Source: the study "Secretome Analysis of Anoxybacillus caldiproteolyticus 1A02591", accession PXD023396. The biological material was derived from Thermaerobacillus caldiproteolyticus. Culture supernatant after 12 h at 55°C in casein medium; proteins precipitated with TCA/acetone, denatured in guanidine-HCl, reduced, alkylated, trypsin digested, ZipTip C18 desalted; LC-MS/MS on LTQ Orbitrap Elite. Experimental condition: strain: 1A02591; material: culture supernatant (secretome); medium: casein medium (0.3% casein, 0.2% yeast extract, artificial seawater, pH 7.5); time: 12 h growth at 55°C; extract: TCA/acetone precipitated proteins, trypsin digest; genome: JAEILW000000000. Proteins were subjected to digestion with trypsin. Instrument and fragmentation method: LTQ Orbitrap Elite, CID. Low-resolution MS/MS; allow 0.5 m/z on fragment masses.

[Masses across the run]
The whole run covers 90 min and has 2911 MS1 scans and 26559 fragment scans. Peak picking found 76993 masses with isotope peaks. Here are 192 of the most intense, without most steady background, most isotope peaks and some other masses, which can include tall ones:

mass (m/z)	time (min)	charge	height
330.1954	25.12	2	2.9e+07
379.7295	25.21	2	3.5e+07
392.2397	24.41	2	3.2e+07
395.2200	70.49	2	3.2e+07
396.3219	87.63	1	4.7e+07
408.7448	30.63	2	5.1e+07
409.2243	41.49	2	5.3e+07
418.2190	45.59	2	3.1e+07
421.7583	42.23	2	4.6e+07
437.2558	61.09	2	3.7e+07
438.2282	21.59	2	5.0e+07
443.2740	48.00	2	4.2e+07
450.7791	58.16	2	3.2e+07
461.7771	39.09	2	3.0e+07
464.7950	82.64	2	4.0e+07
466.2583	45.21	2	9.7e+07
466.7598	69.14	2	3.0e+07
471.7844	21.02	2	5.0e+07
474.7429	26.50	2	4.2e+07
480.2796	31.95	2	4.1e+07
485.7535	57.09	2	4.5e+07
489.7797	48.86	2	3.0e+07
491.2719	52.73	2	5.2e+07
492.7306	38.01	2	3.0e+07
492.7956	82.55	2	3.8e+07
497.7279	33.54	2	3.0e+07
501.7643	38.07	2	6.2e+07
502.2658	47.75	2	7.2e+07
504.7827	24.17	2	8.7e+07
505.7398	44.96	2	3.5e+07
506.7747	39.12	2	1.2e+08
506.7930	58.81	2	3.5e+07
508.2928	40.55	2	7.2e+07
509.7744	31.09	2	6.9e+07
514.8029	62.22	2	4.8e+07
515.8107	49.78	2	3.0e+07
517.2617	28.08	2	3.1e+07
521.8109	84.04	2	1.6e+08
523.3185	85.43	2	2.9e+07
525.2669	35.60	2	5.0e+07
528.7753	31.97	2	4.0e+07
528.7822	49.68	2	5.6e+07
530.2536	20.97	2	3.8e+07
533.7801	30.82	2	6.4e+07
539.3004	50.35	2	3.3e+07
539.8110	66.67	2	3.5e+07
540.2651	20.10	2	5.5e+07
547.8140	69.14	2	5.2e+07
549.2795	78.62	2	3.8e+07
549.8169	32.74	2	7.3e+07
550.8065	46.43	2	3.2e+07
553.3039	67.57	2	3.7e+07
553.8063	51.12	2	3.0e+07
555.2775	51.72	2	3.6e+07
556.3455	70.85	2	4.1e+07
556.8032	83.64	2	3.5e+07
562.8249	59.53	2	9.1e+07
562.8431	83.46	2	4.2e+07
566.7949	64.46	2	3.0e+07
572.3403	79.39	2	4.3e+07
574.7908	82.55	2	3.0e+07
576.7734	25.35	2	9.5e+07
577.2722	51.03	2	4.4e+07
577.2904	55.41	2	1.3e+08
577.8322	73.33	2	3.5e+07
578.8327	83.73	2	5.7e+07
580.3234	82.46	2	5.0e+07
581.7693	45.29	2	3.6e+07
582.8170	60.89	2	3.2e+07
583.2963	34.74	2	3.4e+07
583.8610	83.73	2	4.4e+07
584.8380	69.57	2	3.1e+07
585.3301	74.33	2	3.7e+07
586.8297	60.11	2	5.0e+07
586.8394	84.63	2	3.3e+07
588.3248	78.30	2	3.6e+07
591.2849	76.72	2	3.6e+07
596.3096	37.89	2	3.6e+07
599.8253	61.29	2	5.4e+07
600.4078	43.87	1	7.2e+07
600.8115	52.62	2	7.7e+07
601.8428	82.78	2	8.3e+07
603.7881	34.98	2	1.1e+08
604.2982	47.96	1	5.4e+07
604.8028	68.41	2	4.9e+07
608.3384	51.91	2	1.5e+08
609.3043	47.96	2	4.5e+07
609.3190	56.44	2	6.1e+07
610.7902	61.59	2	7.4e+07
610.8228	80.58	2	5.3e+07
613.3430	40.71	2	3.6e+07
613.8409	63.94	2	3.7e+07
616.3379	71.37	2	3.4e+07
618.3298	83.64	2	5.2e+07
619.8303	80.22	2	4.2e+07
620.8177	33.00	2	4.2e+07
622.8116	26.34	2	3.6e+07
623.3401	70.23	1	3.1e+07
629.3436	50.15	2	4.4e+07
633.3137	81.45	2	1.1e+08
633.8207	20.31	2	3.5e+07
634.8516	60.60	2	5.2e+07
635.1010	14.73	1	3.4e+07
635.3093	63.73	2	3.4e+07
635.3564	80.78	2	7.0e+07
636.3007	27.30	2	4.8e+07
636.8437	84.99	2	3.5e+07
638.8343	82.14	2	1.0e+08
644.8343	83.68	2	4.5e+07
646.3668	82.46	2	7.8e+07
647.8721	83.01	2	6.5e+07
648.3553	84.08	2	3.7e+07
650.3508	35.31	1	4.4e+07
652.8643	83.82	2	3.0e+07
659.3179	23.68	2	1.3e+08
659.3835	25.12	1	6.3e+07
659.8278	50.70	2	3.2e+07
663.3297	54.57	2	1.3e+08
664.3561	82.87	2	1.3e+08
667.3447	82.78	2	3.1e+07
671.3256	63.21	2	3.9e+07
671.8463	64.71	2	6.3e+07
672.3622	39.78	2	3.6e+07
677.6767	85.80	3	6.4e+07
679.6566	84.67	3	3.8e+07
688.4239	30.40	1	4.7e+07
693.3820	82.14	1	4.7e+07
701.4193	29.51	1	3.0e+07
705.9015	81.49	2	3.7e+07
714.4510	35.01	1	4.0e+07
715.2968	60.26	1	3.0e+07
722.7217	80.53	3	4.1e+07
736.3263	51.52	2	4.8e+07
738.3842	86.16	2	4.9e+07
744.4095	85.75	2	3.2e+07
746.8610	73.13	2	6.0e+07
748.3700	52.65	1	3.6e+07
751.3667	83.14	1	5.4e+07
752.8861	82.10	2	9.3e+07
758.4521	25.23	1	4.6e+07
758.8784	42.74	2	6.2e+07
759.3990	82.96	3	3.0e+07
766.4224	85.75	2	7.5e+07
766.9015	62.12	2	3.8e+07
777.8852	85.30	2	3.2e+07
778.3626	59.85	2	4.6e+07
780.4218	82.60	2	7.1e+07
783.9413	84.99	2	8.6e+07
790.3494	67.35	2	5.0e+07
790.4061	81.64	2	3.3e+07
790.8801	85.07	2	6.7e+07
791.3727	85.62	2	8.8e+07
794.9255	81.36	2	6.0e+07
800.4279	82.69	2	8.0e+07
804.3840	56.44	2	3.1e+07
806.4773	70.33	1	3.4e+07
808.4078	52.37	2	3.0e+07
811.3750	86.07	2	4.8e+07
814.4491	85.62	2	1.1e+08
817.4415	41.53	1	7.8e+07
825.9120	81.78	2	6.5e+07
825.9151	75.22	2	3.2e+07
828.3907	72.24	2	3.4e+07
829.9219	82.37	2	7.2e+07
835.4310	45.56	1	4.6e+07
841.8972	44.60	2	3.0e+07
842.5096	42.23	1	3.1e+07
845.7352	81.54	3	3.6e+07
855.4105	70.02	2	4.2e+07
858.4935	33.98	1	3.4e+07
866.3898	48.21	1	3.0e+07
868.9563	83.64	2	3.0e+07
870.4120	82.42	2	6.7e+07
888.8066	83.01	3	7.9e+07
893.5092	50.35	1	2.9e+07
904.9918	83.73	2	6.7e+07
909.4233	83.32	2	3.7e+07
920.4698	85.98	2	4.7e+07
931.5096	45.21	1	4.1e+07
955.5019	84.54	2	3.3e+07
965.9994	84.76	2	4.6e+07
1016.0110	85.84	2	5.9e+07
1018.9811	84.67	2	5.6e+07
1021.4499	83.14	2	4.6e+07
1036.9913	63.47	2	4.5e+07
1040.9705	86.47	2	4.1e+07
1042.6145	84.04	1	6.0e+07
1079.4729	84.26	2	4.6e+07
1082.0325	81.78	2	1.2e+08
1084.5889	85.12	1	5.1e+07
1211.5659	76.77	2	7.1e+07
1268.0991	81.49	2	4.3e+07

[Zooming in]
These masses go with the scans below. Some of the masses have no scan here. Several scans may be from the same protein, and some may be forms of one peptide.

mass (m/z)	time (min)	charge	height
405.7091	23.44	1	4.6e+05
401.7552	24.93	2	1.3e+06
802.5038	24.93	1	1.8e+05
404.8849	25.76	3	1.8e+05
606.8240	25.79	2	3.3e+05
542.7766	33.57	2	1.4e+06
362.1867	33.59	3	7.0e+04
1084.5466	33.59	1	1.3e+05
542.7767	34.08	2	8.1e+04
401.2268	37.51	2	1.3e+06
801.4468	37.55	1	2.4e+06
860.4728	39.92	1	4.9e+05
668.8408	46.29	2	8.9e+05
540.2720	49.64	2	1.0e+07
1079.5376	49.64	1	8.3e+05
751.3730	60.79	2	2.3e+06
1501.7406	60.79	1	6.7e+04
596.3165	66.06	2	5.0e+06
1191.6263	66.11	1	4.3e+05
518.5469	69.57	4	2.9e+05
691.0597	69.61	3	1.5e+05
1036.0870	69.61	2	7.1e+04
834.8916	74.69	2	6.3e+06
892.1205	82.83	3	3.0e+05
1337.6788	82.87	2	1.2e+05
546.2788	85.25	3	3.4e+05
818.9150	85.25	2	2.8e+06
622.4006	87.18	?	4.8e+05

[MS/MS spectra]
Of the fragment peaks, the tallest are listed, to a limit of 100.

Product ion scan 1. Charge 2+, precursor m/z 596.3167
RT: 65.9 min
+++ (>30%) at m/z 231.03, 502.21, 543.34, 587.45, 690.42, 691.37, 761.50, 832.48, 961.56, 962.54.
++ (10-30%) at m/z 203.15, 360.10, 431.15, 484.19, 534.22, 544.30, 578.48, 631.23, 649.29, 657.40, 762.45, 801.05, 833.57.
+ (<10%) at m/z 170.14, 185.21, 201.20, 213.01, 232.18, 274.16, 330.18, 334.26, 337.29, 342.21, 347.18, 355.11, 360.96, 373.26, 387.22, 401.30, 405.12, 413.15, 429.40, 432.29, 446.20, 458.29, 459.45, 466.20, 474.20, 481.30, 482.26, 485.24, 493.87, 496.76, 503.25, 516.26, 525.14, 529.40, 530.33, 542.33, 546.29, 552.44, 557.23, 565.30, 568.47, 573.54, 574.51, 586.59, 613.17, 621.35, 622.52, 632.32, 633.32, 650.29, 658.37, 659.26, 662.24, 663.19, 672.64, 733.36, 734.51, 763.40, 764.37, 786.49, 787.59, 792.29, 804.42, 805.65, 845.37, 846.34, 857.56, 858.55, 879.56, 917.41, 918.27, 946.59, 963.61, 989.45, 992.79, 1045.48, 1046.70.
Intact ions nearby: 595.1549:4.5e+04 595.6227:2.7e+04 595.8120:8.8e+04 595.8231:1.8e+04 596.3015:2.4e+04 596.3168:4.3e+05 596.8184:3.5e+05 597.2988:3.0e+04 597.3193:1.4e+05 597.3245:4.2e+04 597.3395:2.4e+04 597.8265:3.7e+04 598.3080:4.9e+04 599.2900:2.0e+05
Likeliest peptide: TEEAAFPVTVK (confidence 0.99)
Labelled peaks: 203.15 a2 | 213.01 b2-H2O | 231.03 b2 | 330.18 y3-NH3 | 342.21 b3-H2O | 347.18 y3 | 360.10 b3 | 360.96 b3 isotope | 413.15 b4-H2O | 431.15 b4 | 432.29 b4 isotope | 446.20 y4 | 484.19 b5-H2O | 485.24 b5-H2O isotope | 502.21 b5 | 503.25 b5 isotope | 543.34 y5 | 544.30 y5 isotope | 587.45 p-H2O^2 | 631.23 b6-H2O | 632.32 b6-H2O isotope | 649.29 b6 | 650.29 b6 isotope | 690.42 y6 | 691.37 y6 isotope | 761.50 y7 | 762.45 y7 isotope | 832.48 y8 | 833.57 y8 isotope | 845.37 b8 | 846.34 b8 isotope | 961.56 y9 | 962.54 y9 isotope | 1045.48 b10

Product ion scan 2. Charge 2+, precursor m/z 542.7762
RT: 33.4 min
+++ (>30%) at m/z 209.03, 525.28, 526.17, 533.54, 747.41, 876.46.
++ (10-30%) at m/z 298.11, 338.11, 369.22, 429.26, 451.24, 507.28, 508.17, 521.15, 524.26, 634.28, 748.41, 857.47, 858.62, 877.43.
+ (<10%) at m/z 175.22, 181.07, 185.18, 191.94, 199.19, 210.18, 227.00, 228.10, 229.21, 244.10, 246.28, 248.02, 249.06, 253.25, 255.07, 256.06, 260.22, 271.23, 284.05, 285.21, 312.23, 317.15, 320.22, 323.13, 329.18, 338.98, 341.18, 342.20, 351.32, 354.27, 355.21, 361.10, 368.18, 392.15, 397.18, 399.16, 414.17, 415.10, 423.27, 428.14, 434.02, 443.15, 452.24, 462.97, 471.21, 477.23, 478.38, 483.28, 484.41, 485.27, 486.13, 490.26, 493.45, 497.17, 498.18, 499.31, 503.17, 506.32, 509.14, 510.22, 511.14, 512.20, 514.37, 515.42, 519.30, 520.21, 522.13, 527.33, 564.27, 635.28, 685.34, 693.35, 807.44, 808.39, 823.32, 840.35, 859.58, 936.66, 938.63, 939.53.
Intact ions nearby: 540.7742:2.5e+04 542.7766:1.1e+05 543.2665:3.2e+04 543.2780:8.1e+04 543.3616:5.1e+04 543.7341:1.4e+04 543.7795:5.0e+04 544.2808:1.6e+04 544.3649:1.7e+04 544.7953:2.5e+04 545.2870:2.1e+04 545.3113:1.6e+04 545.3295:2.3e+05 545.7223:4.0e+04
Likeliest peptide: AHEIIENMK (confidence 0.99)
Labelled peaks: 181.07 a2 | 209.03 b2 | 338.11 b3 | 392.15 y3 | 451.24 b4 | 452.24 b4 isotope | 503.17 y4-H2O | 507.28 y8^2 | 521.15 y4 | 522.13 y4 isotope | 533.54 p-H2O^2 | 564.27 b5 | 634.28 y5 | 635.28 y5 isotope | 693.35 b6 | 747.41 y6 | 748.41 y6 isotope | 807.44 b7 | 808.39 b7 isotope | 876.46 y7 | 877.43 y7 isotope

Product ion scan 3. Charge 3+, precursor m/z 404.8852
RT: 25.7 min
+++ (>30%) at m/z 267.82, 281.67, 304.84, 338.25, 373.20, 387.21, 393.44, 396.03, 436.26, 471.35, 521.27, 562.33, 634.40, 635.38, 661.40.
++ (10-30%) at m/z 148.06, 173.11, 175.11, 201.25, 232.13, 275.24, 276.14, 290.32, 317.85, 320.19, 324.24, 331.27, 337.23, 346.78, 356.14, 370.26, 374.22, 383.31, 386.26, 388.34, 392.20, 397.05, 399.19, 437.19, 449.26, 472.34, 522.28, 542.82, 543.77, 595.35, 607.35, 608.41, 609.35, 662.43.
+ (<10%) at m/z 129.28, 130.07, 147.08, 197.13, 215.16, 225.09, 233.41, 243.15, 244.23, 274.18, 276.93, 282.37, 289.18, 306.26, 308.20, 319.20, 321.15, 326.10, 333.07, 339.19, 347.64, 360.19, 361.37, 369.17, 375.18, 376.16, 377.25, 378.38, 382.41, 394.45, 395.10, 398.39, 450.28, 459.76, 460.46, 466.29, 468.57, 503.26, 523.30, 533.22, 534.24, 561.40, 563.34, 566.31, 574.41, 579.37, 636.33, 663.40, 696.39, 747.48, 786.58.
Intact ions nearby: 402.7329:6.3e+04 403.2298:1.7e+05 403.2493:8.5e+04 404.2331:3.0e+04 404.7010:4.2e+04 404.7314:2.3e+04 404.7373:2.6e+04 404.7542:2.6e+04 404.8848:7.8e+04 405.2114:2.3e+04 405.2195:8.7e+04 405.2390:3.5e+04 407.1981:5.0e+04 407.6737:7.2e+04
Against scan 2, the neutral mass is about 128.10 Da heavier. Shared peaks include that scan's y3, y4, y5 and y6. Moved by the same mass: scan 2's b2 to 337.23 (b3 here), b3 to 466.29 (b4 here), b4 to 579.37 (b5 here).
Likeliest peptide: KAHEIIENMK (confidence 0.99)
Labelled peaks: 147.08 y1 | 290.32 b5^2 | 317.85 y5^2 | 319.20 b3-H2O | 320.19 b3-NH3 | 337.23 b3 | 346.78 b6^2 | 392.20 y3 | 399.19 p-H2O^3 | 449.26 b4-NH3 | 450.28 b4-NH3 isotope | 466.29 b4 | 503.26 y4-H2O | 521.27 y4 | 522.28 y4 isotope | 542.82 y9^2 | 579.37 b5 | 634.40 y5 | 635.38 y5 isotope | 747.48 y6

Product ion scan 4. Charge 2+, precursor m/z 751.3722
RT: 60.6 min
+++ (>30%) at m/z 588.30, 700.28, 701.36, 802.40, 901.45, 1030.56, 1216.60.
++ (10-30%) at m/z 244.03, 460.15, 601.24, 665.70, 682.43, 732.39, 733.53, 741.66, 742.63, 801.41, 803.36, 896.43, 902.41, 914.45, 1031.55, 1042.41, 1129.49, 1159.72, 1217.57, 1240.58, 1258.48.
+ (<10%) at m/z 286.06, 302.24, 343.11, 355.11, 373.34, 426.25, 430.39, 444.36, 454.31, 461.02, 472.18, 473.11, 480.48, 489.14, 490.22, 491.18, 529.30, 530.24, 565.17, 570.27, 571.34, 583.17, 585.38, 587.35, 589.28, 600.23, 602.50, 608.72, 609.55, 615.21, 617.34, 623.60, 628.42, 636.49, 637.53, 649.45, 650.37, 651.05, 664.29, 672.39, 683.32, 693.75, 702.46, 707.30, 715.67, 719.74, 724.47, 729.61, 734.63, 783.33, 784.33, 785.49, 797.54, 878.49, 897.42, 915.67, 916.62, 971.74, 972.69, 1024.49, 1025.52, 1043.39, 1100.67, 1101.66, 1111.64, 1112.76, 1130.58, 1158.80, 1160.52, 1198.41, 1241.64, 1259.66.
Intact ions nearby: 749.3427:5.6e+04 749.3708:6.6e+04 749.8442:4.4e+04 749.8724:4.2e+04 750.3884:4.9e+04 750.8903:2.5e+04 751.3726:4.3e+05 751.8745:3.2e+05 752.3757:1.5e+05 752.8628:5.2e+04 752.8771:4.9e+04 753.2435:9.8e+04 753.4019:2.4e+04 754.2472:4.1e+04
Likeliest peptide: DGLGEEVTIQSEPK (confidence 0.99)
Labelled peaks: 244.03 y2 | 286.06 b3 | 343.11 b4 | 355.11 y3-H2O | 373.34 y3 | 460.15 y4 | 461.02 y4 isotope | 472.18 b5 | 473.11 b5 isotope | 570.27 y5-H2O | 571.34 y5-NH3 or y10-H2O^2 | 583.17 b6-H2O | 588.30 y5 | 589.28 y5 isotope | 601.24 b6 | 700.28 b7 | 701.36 y6 | 702.46 y6 isotope | 742.63 p-H2O^2 | 783.33 b8-H2O | 801.41 b8 | 802.40 y7 | 803.36 y7 isotope | 896.43 b9-H2O | 897.42 b9-H2O isotope | 901.45 y8 | 902.41 y8 isotope | 914.45 b9 | 1024.49 b10-H2O | 1030.56 y9 | 1031.55 y9 isotope | 1042.41 b10 | 1043.39 b10 isotope | 1129.49 b11 | 1130.58 b11 isotope | 1216.60 y11 | 1217.57 y11 isotope | 1240.58 b12-H2O | 1258.48 b12 | 1259.66 b12 isotope

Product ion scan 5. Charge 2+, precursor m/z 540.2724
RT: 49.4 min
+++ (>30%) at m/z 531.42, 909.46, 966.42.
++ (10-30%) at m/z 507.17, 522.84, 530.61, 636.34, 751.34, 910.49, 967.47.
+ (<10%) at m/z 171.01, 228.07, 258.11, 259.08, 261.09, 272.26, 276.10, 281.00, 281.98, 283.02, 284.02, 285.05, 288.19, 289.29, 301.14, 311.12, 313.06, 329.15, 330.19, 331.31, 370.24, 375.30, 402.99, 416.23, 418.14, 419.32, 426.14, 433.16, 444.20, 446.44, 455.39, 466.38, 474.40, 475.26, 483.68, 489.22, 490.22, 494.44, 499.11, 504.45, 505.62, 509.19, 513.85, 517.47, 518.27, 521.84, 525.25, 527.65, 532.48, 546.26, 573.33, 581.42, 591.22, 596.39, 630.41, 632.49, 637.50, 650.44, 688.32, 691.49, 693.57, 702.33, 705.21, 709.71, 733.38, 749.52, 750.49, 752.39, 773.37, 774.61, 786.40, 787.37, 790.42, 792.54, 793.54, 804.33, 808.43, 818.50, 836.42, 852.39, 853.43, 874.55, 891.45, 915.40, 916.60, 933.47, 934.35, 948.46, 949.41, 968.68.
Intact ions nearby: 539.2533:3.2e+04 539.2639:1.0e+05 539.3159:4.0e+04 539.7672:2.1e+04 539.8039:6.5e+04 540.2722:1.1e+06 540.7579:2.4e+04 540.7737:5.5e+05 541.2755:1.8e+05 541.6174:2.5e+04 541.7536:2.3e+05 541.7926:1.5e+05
Likeliest peptide: IGGTDFNVEK (confidence 0.99)
Labelled peaks: 171.01 b2 | 228.07 b3 | 258.11 y2-H2O | 276.10 y2 | 301.14 a4 | 311.12 b4-H2O | 329.15 b4 | 375.30 y3 | 416.23 a5 | 426.14 b5-H2O | 444.20 b5 | 446.44 y8-H2O^2 | 483.68 y9^2 | 489.22 y4 | 490.22 y4 isotope | 531.42 p-H2O^2 | 591.22 b6 | 636.34 y5 | 637.50 y5 isotope | 751.34 y6 | 752.39 y6 isotope | 786.40 b8-H2O | 787.37 b8-NH3 | 804.33 b8 | 852.39 y7 | 853.43 y7 isotope | 891.45 y8-H2O | 909.46 y8 | 910.49 y8 isotope | 915.40 b9-H2O | 916.60 b9-H2O isotope | 933.47 b9 | 948.46 y9-H2O | 966.42 y9 | 967.47 y9 isotope

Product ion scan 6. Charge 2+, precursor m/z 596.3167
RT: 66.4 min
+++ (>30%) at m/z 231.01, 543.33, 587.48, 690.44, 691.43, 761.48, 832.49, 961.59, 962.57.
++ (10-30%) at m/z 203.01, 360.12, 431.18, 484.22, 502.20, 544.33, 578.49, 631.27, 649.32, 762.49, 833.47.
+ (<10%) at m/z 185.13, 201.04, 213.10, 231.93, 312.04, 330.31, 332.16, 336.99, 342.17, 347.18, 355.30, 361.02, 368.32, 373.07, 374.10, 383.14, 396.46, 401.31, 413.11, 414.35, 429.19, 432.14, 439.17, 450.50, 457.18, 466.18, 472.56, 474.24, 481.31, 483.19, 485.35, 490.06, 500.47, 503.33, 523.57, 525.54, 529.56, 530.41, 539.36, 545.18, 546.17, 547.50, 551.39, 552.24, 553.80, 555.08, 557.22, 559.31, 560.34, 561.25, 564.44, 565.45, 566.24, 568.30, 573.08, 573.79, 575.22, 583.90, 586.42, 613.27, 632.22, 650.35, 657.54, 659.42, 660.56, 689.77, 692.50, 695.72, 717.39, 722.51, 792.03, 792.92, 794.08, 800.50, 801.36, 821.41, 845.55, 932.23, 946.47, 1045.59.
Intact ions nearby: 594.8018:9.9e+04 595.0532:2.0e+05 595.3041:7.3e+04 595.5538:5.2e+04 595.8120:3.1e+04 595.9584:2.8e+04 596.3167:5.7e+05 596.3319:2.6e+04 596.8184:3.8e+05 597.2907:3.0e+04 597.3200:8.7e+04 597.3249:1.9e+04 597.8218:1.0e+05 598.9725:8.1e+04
Same precursor as scan 1. Shared peaks include scan 1's b8, b10, y3, y5, y6, y7, y8 and y9.
Likeliest peptide: TEEAAFPVTVK (confidence 0.99)
Labelled peaks: 203.01 a2 | 213.10 b2-H2O | 231.01 b2 | 332.16 a3 | 342.17 b3-H2O | 347.18 y3 | 360.12 b3 | 361.02 b3 isotope | 413.11 b4-H2O | 431.18 b4 | 432.14 b4 isotope | 484.22 b5-H2O | 485.35 b5-H2O isotope | 502.20 b5 | 503.33 b5 isotope | 543.33 y5 | 544.33 y5 isotope | 587.48 p-H2O^2 | 631.27 b6-H2O | 632.22 b6-H2O isotope | 649.32 b6 | 650.35 b6 isotope | 690.44 y6 | 691.43 y6 isotope | 761.48 y7 | 762.49 y7 isotope | 832.49 y8 | 833.47 y8 isotope | 845.55 b8 | 946.47 b9 | 961.59 y9 | 962.57 y9 isotope | 1045.59 b10

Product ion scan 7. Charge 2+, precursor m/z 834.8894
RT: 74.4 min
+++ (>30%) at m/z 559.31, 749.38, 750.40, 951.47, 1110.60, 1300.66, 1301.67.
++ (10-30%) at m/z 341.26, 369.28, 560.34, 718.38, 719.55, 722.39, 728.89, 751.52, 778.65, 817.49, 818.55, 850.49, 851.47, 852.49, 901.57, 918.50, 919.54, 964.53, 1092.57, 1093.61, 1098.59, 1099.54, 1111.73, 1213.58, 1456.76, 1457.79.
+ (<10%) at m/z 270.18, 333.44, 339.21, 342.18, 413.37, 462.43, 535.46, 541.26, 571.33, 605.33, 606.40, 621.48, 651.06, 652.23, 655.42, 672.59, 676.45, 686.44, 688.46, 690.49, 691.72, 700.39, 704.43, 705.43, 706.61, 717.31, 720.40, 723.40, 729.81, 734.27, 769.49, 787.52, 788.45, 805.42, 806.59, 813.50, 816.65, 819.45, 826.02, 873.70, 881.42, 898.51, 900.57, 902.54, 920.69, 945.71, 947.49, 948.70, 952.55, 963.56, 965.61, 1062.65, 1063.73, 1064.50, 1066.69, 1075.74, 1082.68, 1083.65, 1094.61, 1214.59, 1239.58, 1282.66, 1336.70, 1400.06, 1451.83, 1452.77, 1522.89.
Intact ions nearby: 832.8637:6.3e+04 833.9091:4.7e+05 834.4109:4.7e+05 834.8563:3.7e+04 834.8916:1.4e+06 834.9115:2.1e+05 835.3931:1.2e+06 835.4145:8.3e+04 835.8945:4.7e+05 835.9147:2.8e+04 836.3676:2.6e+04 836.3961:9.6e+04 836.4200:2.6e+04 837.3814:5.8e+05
Likeliest peptide: IVGVSDFDNYPEDAK (confidence 0.99)
Labelled peaks: 270.18 b3 | 341.26 a4 | 369.28 b4 | 462.43 y4 | 559.31 y5 | 560.34 y5 isotope | 571.33 b6 | 690.49 a7 | 700.39 b7-H2O or y12^2 | 704.43 y6-H2O | 718.38 b7 | 722.39 y6 | 723.40 y6 isotope | 728.89 y13^2 | 778.65 y14^2 | 826.02 p-H2O^2 | 919.54 a9 | 947.49 b9 | 951.47 y8 | 952.55 y8 isotope | 1092.57 b10-H2O | 1093.61 b10-NH3 | 1094.61 b10-NH3 isotope | 1098.59 y9 | 1099.54 y9 isotope | 1110.60 b10 | 1111.73 b10 isotope | 1213.58 y10 | 1214.59 y10 isotope | 1282.66 y11-H2O | 1300.66 y11 | 1301.67 y11 isotope | 1336.70 b12 | 1451.83 b13 | 1452.77 b13 isotope | 1456.76 y13 | 1457.79 y13 isotope | 1522.89 b14

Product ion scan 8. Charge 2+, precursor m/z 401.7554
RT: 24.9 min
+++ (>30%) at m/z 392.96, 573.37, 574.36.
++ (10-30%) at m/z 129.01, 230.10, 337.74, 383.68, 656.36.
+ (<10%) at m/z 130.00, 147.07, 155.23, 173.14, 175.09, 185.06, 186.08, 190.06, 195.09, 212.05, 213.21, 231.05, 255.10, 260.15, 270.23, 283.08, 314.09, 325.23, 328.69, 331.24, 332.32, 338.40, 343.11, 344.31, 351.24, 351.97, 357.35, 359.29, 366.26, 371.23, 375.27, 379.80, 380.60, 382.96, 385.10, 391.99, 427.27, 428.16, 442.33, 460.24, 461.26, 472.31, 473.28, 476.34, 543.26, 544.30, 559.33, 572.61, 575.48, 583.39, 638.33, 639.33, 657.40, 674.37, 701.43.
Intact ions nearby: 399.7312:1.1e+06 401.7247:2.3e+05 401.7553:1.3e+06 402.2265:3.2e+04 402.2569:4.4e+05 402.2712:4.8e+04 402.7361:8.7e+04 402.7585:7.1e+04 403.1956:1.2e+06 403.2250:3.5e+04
Likeliest peptide: TKLEAIK (confidence 0.95)
Labelled peaks: 129.01 y1-H2O | 147.07 y1 | 212.05 b2-H2O | 230.10 b2 | 260.15 y2 | 314.09 y3-NH3 | 325.23 b3-H2O | 331.24 y3 | 343.11 b3 | 351.24 y6^2 | 392.96 p-H2O^2 | 460.24 y4 | 461.26 y4 isotope | 472.31 b4 | 473.28 b4 isotope | 543.26 b5 | 544.30 b5 isotope | 573.37 y5 | 574.36 y5 isotope | 656.36 b6 | 657.40 b6 isotope

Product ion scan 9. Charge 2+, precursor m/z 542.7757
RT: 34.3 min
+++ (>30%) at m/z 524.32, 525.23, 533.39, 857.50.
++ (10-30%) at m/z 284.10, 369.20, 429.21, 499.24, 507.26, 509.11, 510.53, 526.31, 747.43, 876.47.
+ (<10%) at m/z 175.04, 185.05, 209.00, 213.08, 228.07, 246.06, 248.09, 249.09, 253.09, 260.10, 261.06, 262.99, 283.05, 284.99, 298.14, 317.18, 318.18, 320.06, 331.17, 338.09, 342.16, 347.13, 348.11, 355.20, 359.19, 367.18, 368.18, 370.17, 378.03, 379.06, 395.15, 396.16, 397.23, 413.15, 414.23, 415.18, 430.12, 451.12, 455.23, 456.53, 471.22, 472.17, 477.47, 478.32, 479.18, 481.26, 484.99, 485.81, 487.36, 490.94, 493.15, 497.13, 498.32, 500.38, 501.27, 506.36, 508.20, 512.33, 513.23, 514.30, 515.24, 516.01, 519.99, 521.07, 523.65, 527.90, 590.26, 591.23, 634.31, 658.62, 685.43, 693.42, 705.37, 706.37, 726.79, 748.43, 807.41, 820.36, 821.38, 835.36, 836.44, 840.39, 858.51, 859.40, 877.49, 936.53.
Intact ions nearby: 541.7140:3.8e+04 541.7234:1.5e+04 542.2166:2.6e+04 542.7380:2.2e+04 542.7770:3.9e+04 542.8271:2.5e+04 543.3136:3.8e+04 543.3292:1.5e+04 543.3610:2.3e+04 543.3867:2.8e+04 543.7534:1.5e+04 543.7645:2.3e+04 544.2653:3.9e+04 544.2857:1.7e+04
Same precursor as scan 2. The peaks in common include scan 2's b4, b6, b7, y4, y5, y6, y7 and y8^2.
Likeliest peptide: AHEIIENMK (confidence 0.98)
Labelled peaks: 209.00 b2 | 320.06 b3-H2O | 338.09 b3 | 347.13 b6^2 | 451.12 b4 | 507.26 y8^2 | 521.07 y4 | 533.39 p-H2O^2 | 634.31 y5 | 693.42 b6 | 747.43 y6 | 748.43 y6 isotope | 807.41 b7 | 876.47 y7 | 877.49 y7 isotope

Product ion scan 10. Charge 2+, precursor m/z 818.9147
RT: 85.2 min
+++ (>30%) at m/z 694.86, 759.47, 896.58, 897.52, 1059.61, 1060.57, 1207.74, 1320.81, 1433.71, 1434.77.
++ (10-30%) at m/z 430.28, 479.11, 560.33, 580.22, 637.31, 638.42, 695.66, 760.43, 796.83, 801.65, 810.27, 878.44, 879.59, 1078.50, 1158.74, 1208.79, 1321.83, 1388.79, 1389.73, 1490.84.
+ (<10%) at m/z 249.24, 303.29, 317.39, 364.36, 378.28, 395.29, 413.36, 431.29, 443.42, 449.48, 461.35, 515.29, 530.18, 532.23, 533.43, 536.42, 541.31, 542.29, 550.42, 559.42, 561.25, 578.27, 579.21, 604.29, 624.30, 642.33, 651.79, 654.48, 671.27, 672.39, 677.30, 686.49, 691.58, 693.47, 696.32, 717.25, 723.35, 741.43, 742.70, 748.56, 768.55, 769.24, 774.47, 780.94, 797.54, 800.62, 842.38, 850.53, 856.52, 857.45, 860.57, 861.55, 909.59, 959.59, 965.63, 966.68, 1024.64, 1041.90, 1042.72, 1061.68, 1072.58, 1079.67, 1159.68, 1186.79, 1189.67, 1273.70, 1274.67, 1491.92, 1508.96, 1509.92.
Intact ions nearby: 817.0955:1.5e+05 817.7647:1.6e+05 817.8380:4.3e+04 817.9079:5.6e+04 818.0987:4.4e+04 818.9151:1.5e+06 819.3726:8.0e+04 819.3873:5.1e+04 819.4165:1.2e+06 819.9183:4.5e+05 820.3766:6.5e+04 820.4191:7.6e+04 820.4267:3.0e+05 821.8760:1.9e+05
Likeliest peptide: TFDDVYHSIELIGK (confidence 0.99)
Labelled peaks: 249.24 b2 | 317.39 y3 | 413.36 y4-NH3 | 430.28 y4 | 461.35 b4-H2O | 479.11 b4 | 541.31 y5-H2O | 542.29 y5-NH3 | 559.42 y5 | 560.33 b5-H2O | 578.27 b5 | 579.21 b5 isotope | 580.22 y10^2 | 637.31 y11^2 | 654.48 y6-H2O | 672.39 y6 | 694.86 y12^2 | 723.35 b6-H2O | 741.43 b6 | 759.47 y7 | 760.43 y7 isotope | 768.55 y13^2 | 810.27 p-H2O^2 | 878.44 b7 | 879.59 b7 isotope | 896.58 y8 | 897.52 y8 isotope | 1059.61 y9 | 1060.57 y9 isotope | 1078.50 b9 | 1079.67 b9 isotope | 1158.74 y10 | 1159.68 y10 isotope | 1207.74 b10 | 1208.79 b10 isotope | 1273.70 y11 | 1320.81 b11 | 1321.83 b11 isotope | 1388.79 y12 | 1389.73 y12 isotope | 1433.71 b12 | 1434.77 b12 isotope | 1490.84 b13 | 1491.92 b13 isotope

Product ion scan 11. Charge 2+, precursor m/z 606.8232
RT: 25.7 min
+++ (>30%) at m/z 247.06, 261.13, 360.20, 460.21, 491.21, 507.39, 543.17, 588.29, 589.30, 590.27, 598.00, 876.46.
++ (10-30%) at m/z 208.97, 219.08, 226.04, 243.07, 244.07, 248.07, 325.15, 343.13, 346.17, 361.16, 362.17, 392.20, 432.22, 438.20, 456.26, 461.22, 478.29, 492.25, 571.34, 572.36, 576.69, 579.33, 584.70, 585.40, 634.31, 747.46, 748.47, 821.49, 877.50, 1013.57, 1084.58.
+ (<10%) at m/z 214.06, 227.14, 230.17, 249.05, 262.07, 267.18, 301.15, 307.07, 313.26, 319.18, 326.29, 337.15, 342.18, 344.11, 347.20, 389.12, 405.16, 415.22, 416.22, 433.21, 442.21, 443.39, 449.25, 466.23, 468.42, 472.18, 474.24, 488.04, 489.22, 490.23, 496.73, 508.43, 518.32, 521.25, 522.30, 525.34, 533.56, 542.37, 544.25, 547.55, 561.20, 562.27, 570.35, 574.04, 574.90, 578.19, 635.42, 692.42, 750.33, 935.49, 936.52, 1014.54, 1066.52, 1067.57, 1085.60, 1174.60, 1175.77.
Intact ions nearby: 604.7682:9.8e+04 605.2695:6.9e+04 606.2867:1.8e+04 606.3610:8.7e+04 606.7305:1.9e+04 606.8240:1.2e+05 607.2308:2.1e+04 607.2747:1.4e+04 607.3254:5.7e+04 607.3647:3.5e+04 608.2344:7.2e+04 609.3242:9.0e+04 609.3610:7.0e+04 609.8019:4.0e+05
The same neutral mass as scan 3, in a different charge state and at about the same time. Shared peaks include that scan's b3, b4, b5, y3, y4, y5, y6 and y9^2.
Likeliest peptide: KAHEIIENMK (confidence 0.99)
Labelled peaks: 261.13 y2-NH3 | 319.18 b3-H2O | 337.15 b3 | 392.20 y3 | 438.20 a4 | 449.25 b4-NH3 | 466.23 b4 | 507.39 y8^2 | 521.25 y4 | 543.17 y9^2 | 579.33 b5 | 598.00 p-H2O^2 | 634.31 y5 | 635.42 y5 isotope | 692.42 b6 | 747.46 y6 | 748.47 y6 isotope | 821.49 b7 | 876.46 y7 | 877.50 y7 isotope | 935.49 b8 | 936.52 b8 isotope | 1013.57 y8 | 1014.54 y8 isotope | 1066.52 b9 | 1084.58 y9 | 1085.60 y9 isotope

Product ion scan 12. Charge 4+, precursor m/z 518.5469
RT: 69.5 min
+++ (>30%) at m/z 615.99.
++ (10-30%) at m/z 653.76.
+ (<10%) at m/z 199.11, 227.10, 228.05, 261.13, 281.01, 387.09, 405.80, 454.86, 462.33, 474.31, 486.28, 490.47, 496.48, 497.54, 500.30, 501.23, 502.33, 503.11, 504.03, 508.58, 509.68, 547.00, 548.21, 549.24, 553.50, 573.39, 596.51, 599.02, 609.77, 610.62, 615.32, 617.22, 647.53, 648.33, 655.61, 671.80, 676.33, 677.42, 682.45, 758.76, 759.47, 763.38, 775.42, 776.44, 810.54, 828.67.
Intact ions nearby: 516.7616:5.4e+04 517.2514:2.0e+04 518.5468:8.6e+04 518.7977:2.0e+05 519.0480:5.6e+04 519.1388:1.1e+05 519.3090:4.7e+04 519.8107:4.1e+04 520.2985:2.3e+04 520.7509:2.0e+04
Likeliest peptide: IISLKPDLVLAHASGAHNSK (confidence 0.90)
Labelled peaks: 199.11 a2 | 227.10 b2 | 549.24 y16^3 | 615.99 y18^3 | 653.76 y19^3

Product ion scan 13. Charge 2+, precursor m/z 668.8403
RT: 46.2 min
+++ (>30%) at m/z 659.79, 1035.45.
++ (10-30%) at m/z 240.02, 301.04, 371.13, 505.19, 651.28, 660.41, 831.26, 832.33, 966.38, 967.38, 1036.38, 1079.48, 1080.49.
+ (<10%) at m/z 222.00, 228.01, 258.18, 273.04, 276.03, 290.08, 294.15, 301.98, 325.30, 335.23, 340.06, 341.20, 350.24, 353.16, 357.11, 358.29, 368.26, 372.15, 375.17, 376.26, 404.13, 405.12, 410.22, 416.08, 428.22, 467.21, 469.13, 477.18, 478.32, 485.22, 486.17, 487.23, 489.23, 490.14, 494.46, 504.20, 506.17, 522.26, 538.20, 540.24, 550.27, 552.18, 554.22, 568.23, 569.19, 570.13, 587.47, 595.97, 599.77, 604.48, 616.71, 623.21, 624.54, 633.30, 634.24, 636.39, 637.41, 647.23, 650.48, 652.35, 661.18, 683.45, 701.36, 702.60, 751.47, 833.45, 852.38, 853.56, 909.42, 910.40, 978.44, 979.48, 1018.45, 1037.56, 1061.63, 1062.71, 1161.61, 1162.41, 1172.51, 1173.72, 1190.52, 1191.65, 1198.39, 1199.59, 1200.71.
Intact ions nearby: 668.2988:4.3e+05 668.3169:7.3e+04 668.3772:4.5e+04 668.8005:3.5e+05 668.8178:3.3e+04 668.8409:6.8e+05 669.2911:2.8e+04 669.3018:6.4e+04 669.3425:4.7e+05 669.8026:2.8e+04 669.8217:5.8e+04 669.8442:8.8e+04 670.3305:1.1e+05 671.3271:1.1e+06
Relative to scan 5, this peptide measures about 257.14 Da heavier. Shared peaks include scan 5's y2, y3, y4, y5, y7, y8 and y9. Moved by the same mass: that scan's b2 to 428.22 (b4 here), b3 to 485.22 (b5 here), b5 to 701.36 (b7 here).
Likeliest peptide: EKIGGTDFNVEK (confidence 0.99)
Labelled peaks: 240.02 b2-H2O | 276.03 y2 | 353.16 b3-H2O | 371.13 b3 | 372.15 b3 isotope | 375.17 y3 | 376.26 y3 isotope | 428.22 b4 | 467.21 b5-H2O | 485.22 b5 | 489.23 y4 | 569.19 b6-NH3 | 636.39 y5 | 637.41 y5 isotope | 659.79 p-H2O^2 | 701.36 b7 | 831.26 b8-NH3 | 832.33 b8-NH3 isotope | 852.38 y7 | 853.56 y7 isotope | 909.42 y8 | 910.40 y8 isotope | 966.38 y9 | 967.38 y9 isotope | 1079.48 y10 | 1080.49 y10 isotope | 1172.51 b11-H2O

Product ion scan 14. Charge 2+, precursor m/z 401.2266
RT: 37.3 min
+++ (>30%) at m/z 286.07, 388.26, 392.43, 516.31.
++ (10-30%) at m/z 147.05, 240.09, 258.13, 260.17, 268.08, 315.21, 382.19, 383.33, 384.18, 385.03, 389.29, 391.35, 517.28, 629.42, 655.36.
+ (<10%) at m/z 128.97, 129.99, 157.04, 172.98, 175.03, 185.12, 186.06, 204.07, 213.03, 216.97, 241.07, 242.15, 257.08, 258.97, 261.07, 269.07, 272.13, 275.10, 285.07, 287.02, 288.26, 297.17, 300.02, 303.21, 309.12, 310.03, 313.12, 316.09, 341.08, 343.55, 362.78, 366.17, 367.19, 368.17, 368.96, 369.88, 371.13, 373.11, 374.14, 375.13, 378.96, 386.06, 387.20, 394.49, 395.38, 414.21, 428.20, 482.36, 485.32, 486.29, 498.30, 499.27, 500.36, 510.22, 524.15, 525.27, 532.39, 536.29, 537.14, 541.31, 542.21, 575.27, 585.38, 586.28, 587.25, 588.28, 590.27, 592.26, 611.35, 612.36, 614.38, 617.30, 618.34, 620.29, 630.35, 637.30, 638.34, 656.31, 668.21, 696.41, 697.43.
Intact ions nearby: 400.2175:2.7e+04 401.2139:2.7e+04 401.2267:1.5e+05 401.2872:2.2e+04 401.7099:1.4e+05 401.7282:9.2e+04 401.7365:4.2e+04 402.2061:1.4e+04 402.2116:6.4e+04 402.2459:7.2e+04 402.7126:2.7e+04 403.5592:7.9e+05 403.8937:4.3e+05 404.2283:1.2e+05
Likeliest peptide: DGLQQLK (confidence 0.99)
Labelled peaks: 147.05 y1 | 172.98 b2 | 258.13 a3 | 260.17 y2 | 268.08 b3-H2O | 286.07 b3 | 315.21 y5^2 | 388.26 y3 | 389.29 y3 isotope | 392.43 p-H2O^2 | 414.21 b4 | 499.27 y4-NH3 | 516.31 y4 | 517.28 y4 isotope | 542.21 b5 | 629.42 y5 | 630.35 y5 isotope | 637.30 b6-H2O | 655.36 b6 | 656.31 b6 isotope

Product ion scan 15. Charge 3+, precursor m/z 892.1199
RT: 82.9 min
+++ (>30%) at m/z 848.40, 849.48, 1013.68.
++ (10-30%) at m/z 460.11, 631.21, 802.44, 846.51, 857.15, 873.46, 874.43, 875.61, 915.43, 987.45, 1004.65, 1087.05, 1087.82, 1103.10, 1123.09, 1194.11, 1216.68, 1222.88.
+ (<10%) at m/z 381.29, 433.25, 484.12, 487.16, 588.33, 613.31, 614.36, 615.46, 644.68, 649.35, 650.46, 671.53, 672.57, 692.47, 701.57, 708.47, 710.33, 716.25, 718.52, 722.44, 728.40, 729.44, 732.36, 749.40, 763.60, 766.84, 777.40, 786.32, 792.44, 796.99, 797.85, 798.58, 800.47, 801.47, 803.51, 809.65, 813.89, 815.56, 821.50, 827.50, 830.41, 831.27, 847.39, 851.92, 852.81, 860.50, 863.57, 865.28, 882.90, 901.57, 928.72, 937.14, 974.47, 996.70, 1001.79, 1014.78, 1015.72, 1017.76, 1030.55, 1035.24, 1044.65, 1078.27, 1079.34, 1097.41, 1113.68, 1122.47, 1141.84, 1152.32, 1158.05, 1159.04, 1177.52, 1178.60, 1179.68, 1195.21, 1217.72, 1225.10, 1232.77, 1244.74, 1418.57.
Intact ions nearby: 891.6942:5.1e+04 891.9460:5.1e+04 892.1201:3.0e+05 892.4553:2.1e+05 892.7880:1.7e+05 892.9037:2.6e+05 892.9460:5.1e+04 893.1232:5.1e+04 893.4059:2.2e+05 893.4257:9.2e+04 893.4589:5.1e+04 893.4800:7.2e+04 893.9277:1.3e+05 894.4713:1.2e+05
Relative to scan 4, this peptide measures about 1172.61 Da heavier. The peaks in common include scan 4's y4, y5, y7, y8, y9 and y11.
Likeliest peptide: TEEAAFPVTVKDGLGEEVTIQSEPK (confidence 0.99)
Labelled peaks: 460.11 y4 | 484.12 b5-H2O | 588.33 y5 | 631.21 b6-H2O | 649.35 b6 | 802.44 y7 | 803.51 y7 isotope | 827.50 b8-H2O | 901.57 y8 | 915.43 y17^2 | 987.45 b19^2 | 1004.65 y19-H2O^2 | 1013.68 y19^2 | 1030.55 y9 | 1087.05 y20^2 | 1216.68 y11 | 1217.72 y11 isotope | 1222.88 y23^2

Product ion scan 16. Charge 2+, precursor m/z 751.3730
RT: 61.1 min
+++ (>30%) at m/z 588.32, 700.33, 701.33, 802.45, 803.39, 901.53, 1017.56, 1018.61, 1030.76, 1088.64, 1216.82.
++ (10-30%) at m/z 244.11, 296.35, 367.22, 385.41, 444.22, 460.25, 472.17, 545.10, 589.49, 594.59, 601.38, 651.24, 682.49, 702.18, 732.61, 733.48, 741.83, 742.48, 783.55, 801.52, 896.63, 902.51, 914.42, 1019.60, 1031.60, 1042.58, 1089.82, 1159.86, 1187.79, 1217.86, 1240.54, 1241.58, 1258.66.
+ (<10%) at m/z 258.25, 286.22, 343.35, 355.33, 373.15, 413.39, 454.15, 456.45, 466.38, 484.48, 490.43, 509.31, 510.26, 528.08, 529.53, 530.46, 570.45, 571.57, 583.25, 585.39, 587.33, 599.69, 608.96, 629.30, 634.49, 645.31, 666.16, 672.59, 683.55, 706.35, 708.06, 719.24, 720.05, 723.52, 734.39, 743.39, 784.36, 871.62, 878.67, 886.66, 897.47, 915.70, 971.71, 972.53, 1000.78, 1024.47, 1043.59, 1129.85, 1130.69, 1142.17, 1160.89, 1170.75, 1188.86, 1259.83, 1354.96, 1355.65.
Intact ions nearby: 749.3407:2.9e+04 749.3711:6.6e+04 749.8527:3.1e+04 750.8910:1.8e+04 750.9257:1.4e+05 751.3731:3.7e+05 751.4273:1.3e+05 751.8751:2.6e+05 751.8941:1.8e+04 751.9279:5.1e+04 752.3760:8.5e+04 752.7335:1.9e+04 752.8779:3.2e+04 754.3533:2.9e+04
The same precursor as scan 4. Recurring here: that scan's y3, y4, y5, y6, y7, y8, y9 and y11.
Likeliest peptide: DGLGEEVTIQSEPK (confidence 0.99)
Labelled peaks: 244.11 y2 | 258.25 a3 | 286.22 b3 | 373.15 y3 | 444.22 a5 | 454.15 b5-H2O | 460.25 y4 | 472.17 b5 | 583.25 b6-H2O | 588.32 y5 | 589.49 y5 isotope | 601.38 b6 | 608.96 y11^2 | 700.33 b7 | 701.33 y6 | 702.18 y6 isotope | 742.48 p-H2O^2 | 801.52 b8 | 802.45 y7 | 803.39 y7 isotope | 901.53 y8 | 902.51 y8 isotope | 914.42 b9 | 1024.47 b10-H2O | 1030.76 y9 | 1031.60 y9 isotope | 1042.58 b10 | 1043.59 b10 isotope | 1216.82 y11 | 1217.86 y11 isotope | 1240.54 b12-H2O | 1258.66 b12 | 1259.83 b12 isotope | 1355.65 b13

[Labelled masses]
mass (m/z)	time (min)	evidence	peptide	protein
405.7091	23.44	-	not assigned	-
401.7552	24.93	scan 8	TKLEAIK	Iron complex transport system substrate-binding protein (A0A7V9Z3A2)
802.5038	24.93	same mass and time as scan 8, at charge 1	TKLEAIK	Iron complex transport system substrate-binding protein (A0A7V9Z3A2)
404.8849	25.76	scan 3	KAHEIIENMK	Iron complex transport system substrate-binding protein (A0A7V9Z3A2)
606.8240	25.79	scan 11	KAHEIIENMK	Iron complex transport system substrate-binding protein (A0A7V9Z3A2)
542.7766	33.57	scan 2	AHEIIENMK	Iron complex transport system substrate-binding protein (A0A7V9Z3A2)
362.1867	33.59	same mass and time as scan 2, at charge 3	AHEIIENMK	Iron complex transport system substrate-binding protein (A0A7V9Z3A2)
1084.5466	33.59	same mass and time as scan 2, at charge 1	AHEIIENMK	Iron complex transport system substrate-binding protein (A0A7V9Z3A2)
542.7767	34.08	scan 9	AHEIIENMK	Iron complex transport system substrate-binding protein (A0A7V9Z3A2)
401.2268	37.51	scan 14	DGLQQLK	Iron complex transport system substrate-binding protein (A0A7V9Z3A2)
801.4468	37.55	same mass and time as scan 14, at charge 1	DGLQQLK	Iron complex transport system substrate-binding protein (A0A7V9Z3A2)
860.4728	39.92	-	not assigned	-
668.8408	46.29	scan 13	EKIGGTDFNVEK	Iron complex transport system substrate-binding protein (A0A7V9Z3A2)
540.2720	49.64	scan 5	IGGTDFNVEK	Iron complex transport system substrate-binding protein (A0A7V9Z3A2)
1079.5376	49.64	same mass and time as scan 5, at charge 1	IGGTDFNVEK	Iron complex transport system substrate-binding protein (A0A7V9Z3A2)
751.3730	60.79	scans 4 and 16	DGLGEEVTIQSEPK	Iron complex transport system substrate-binding protein (A0A7V9Z3A2)
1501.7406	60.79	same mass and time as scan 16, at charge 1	DGLGEEVTIQSEPK	Iron complex transport system substrate-binding protein (A0A7V9Z3A2)
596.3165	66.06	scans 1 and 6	TEEAAFPVTVK	Iron complex transport system substrate-binding protein (A0A7V9Z3A2)
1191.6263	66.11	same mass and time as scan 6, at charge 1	TEEAAFPVTVK	Iron complex transport system substrate-binding protein (A0A7V9Z3A2)
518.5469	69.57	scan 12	IISLKPDLVLAHASGAHNSK	Iron complex transport system substrate-binding protein (A0A7V9Z3A2)
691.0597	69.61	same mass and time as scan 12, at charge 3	IISLKPDLVLAHASGAHNSK	Iron complex transport system substrate-binding protein (A0A7V9Z3A2)
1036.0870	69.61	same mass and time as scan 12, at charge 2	IISLKPDLVLAHASGAHNSK	Iron complex transport system substrate-binding protein (A0A7V9Z3A2)
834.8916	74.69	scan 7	IVGVSDFDNYPEDAK	Iron complex transport system substrate-binding protein (A0A7V9Z3A2)
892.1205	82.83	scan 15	TEEAAFPVTVKDGLGEEVTIQSEPK	Iron complex transport system substrate-binding protein (A0A7V9Z3A2)
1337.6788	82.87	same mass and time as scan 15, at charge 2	TEEAAFPVTVKDGLGEEVTIQSEPK	Iron complex transport system substrate-binding protein (A0A7V9Z3A2)
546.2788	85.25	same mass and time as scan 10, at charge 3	TFDDVYHSIELIGK	Iron complex transport system substrate-binding protein (A0A7V9Z3A2)
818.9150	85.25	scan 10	TFDDVYHSIELIGK	Iron complex transport system substrate-binding protein (A0A7V9Z3A2)
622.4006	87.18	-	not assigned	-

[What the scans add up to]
- Scans 1, 2, 3, 4, 5, 6, 7, 8, 9, 10, 11, 12, 13, 14, 15 and 16: 12 peptides of Iron complex transport system substrate-binding protein (HNR31_000026, A0A7V9Z3A2, Thermaerobacillus caldiproteolyticus). These scans cover residues 41-65, 87-101, 104-142, 156-169 and 176-192 of its 324 residues.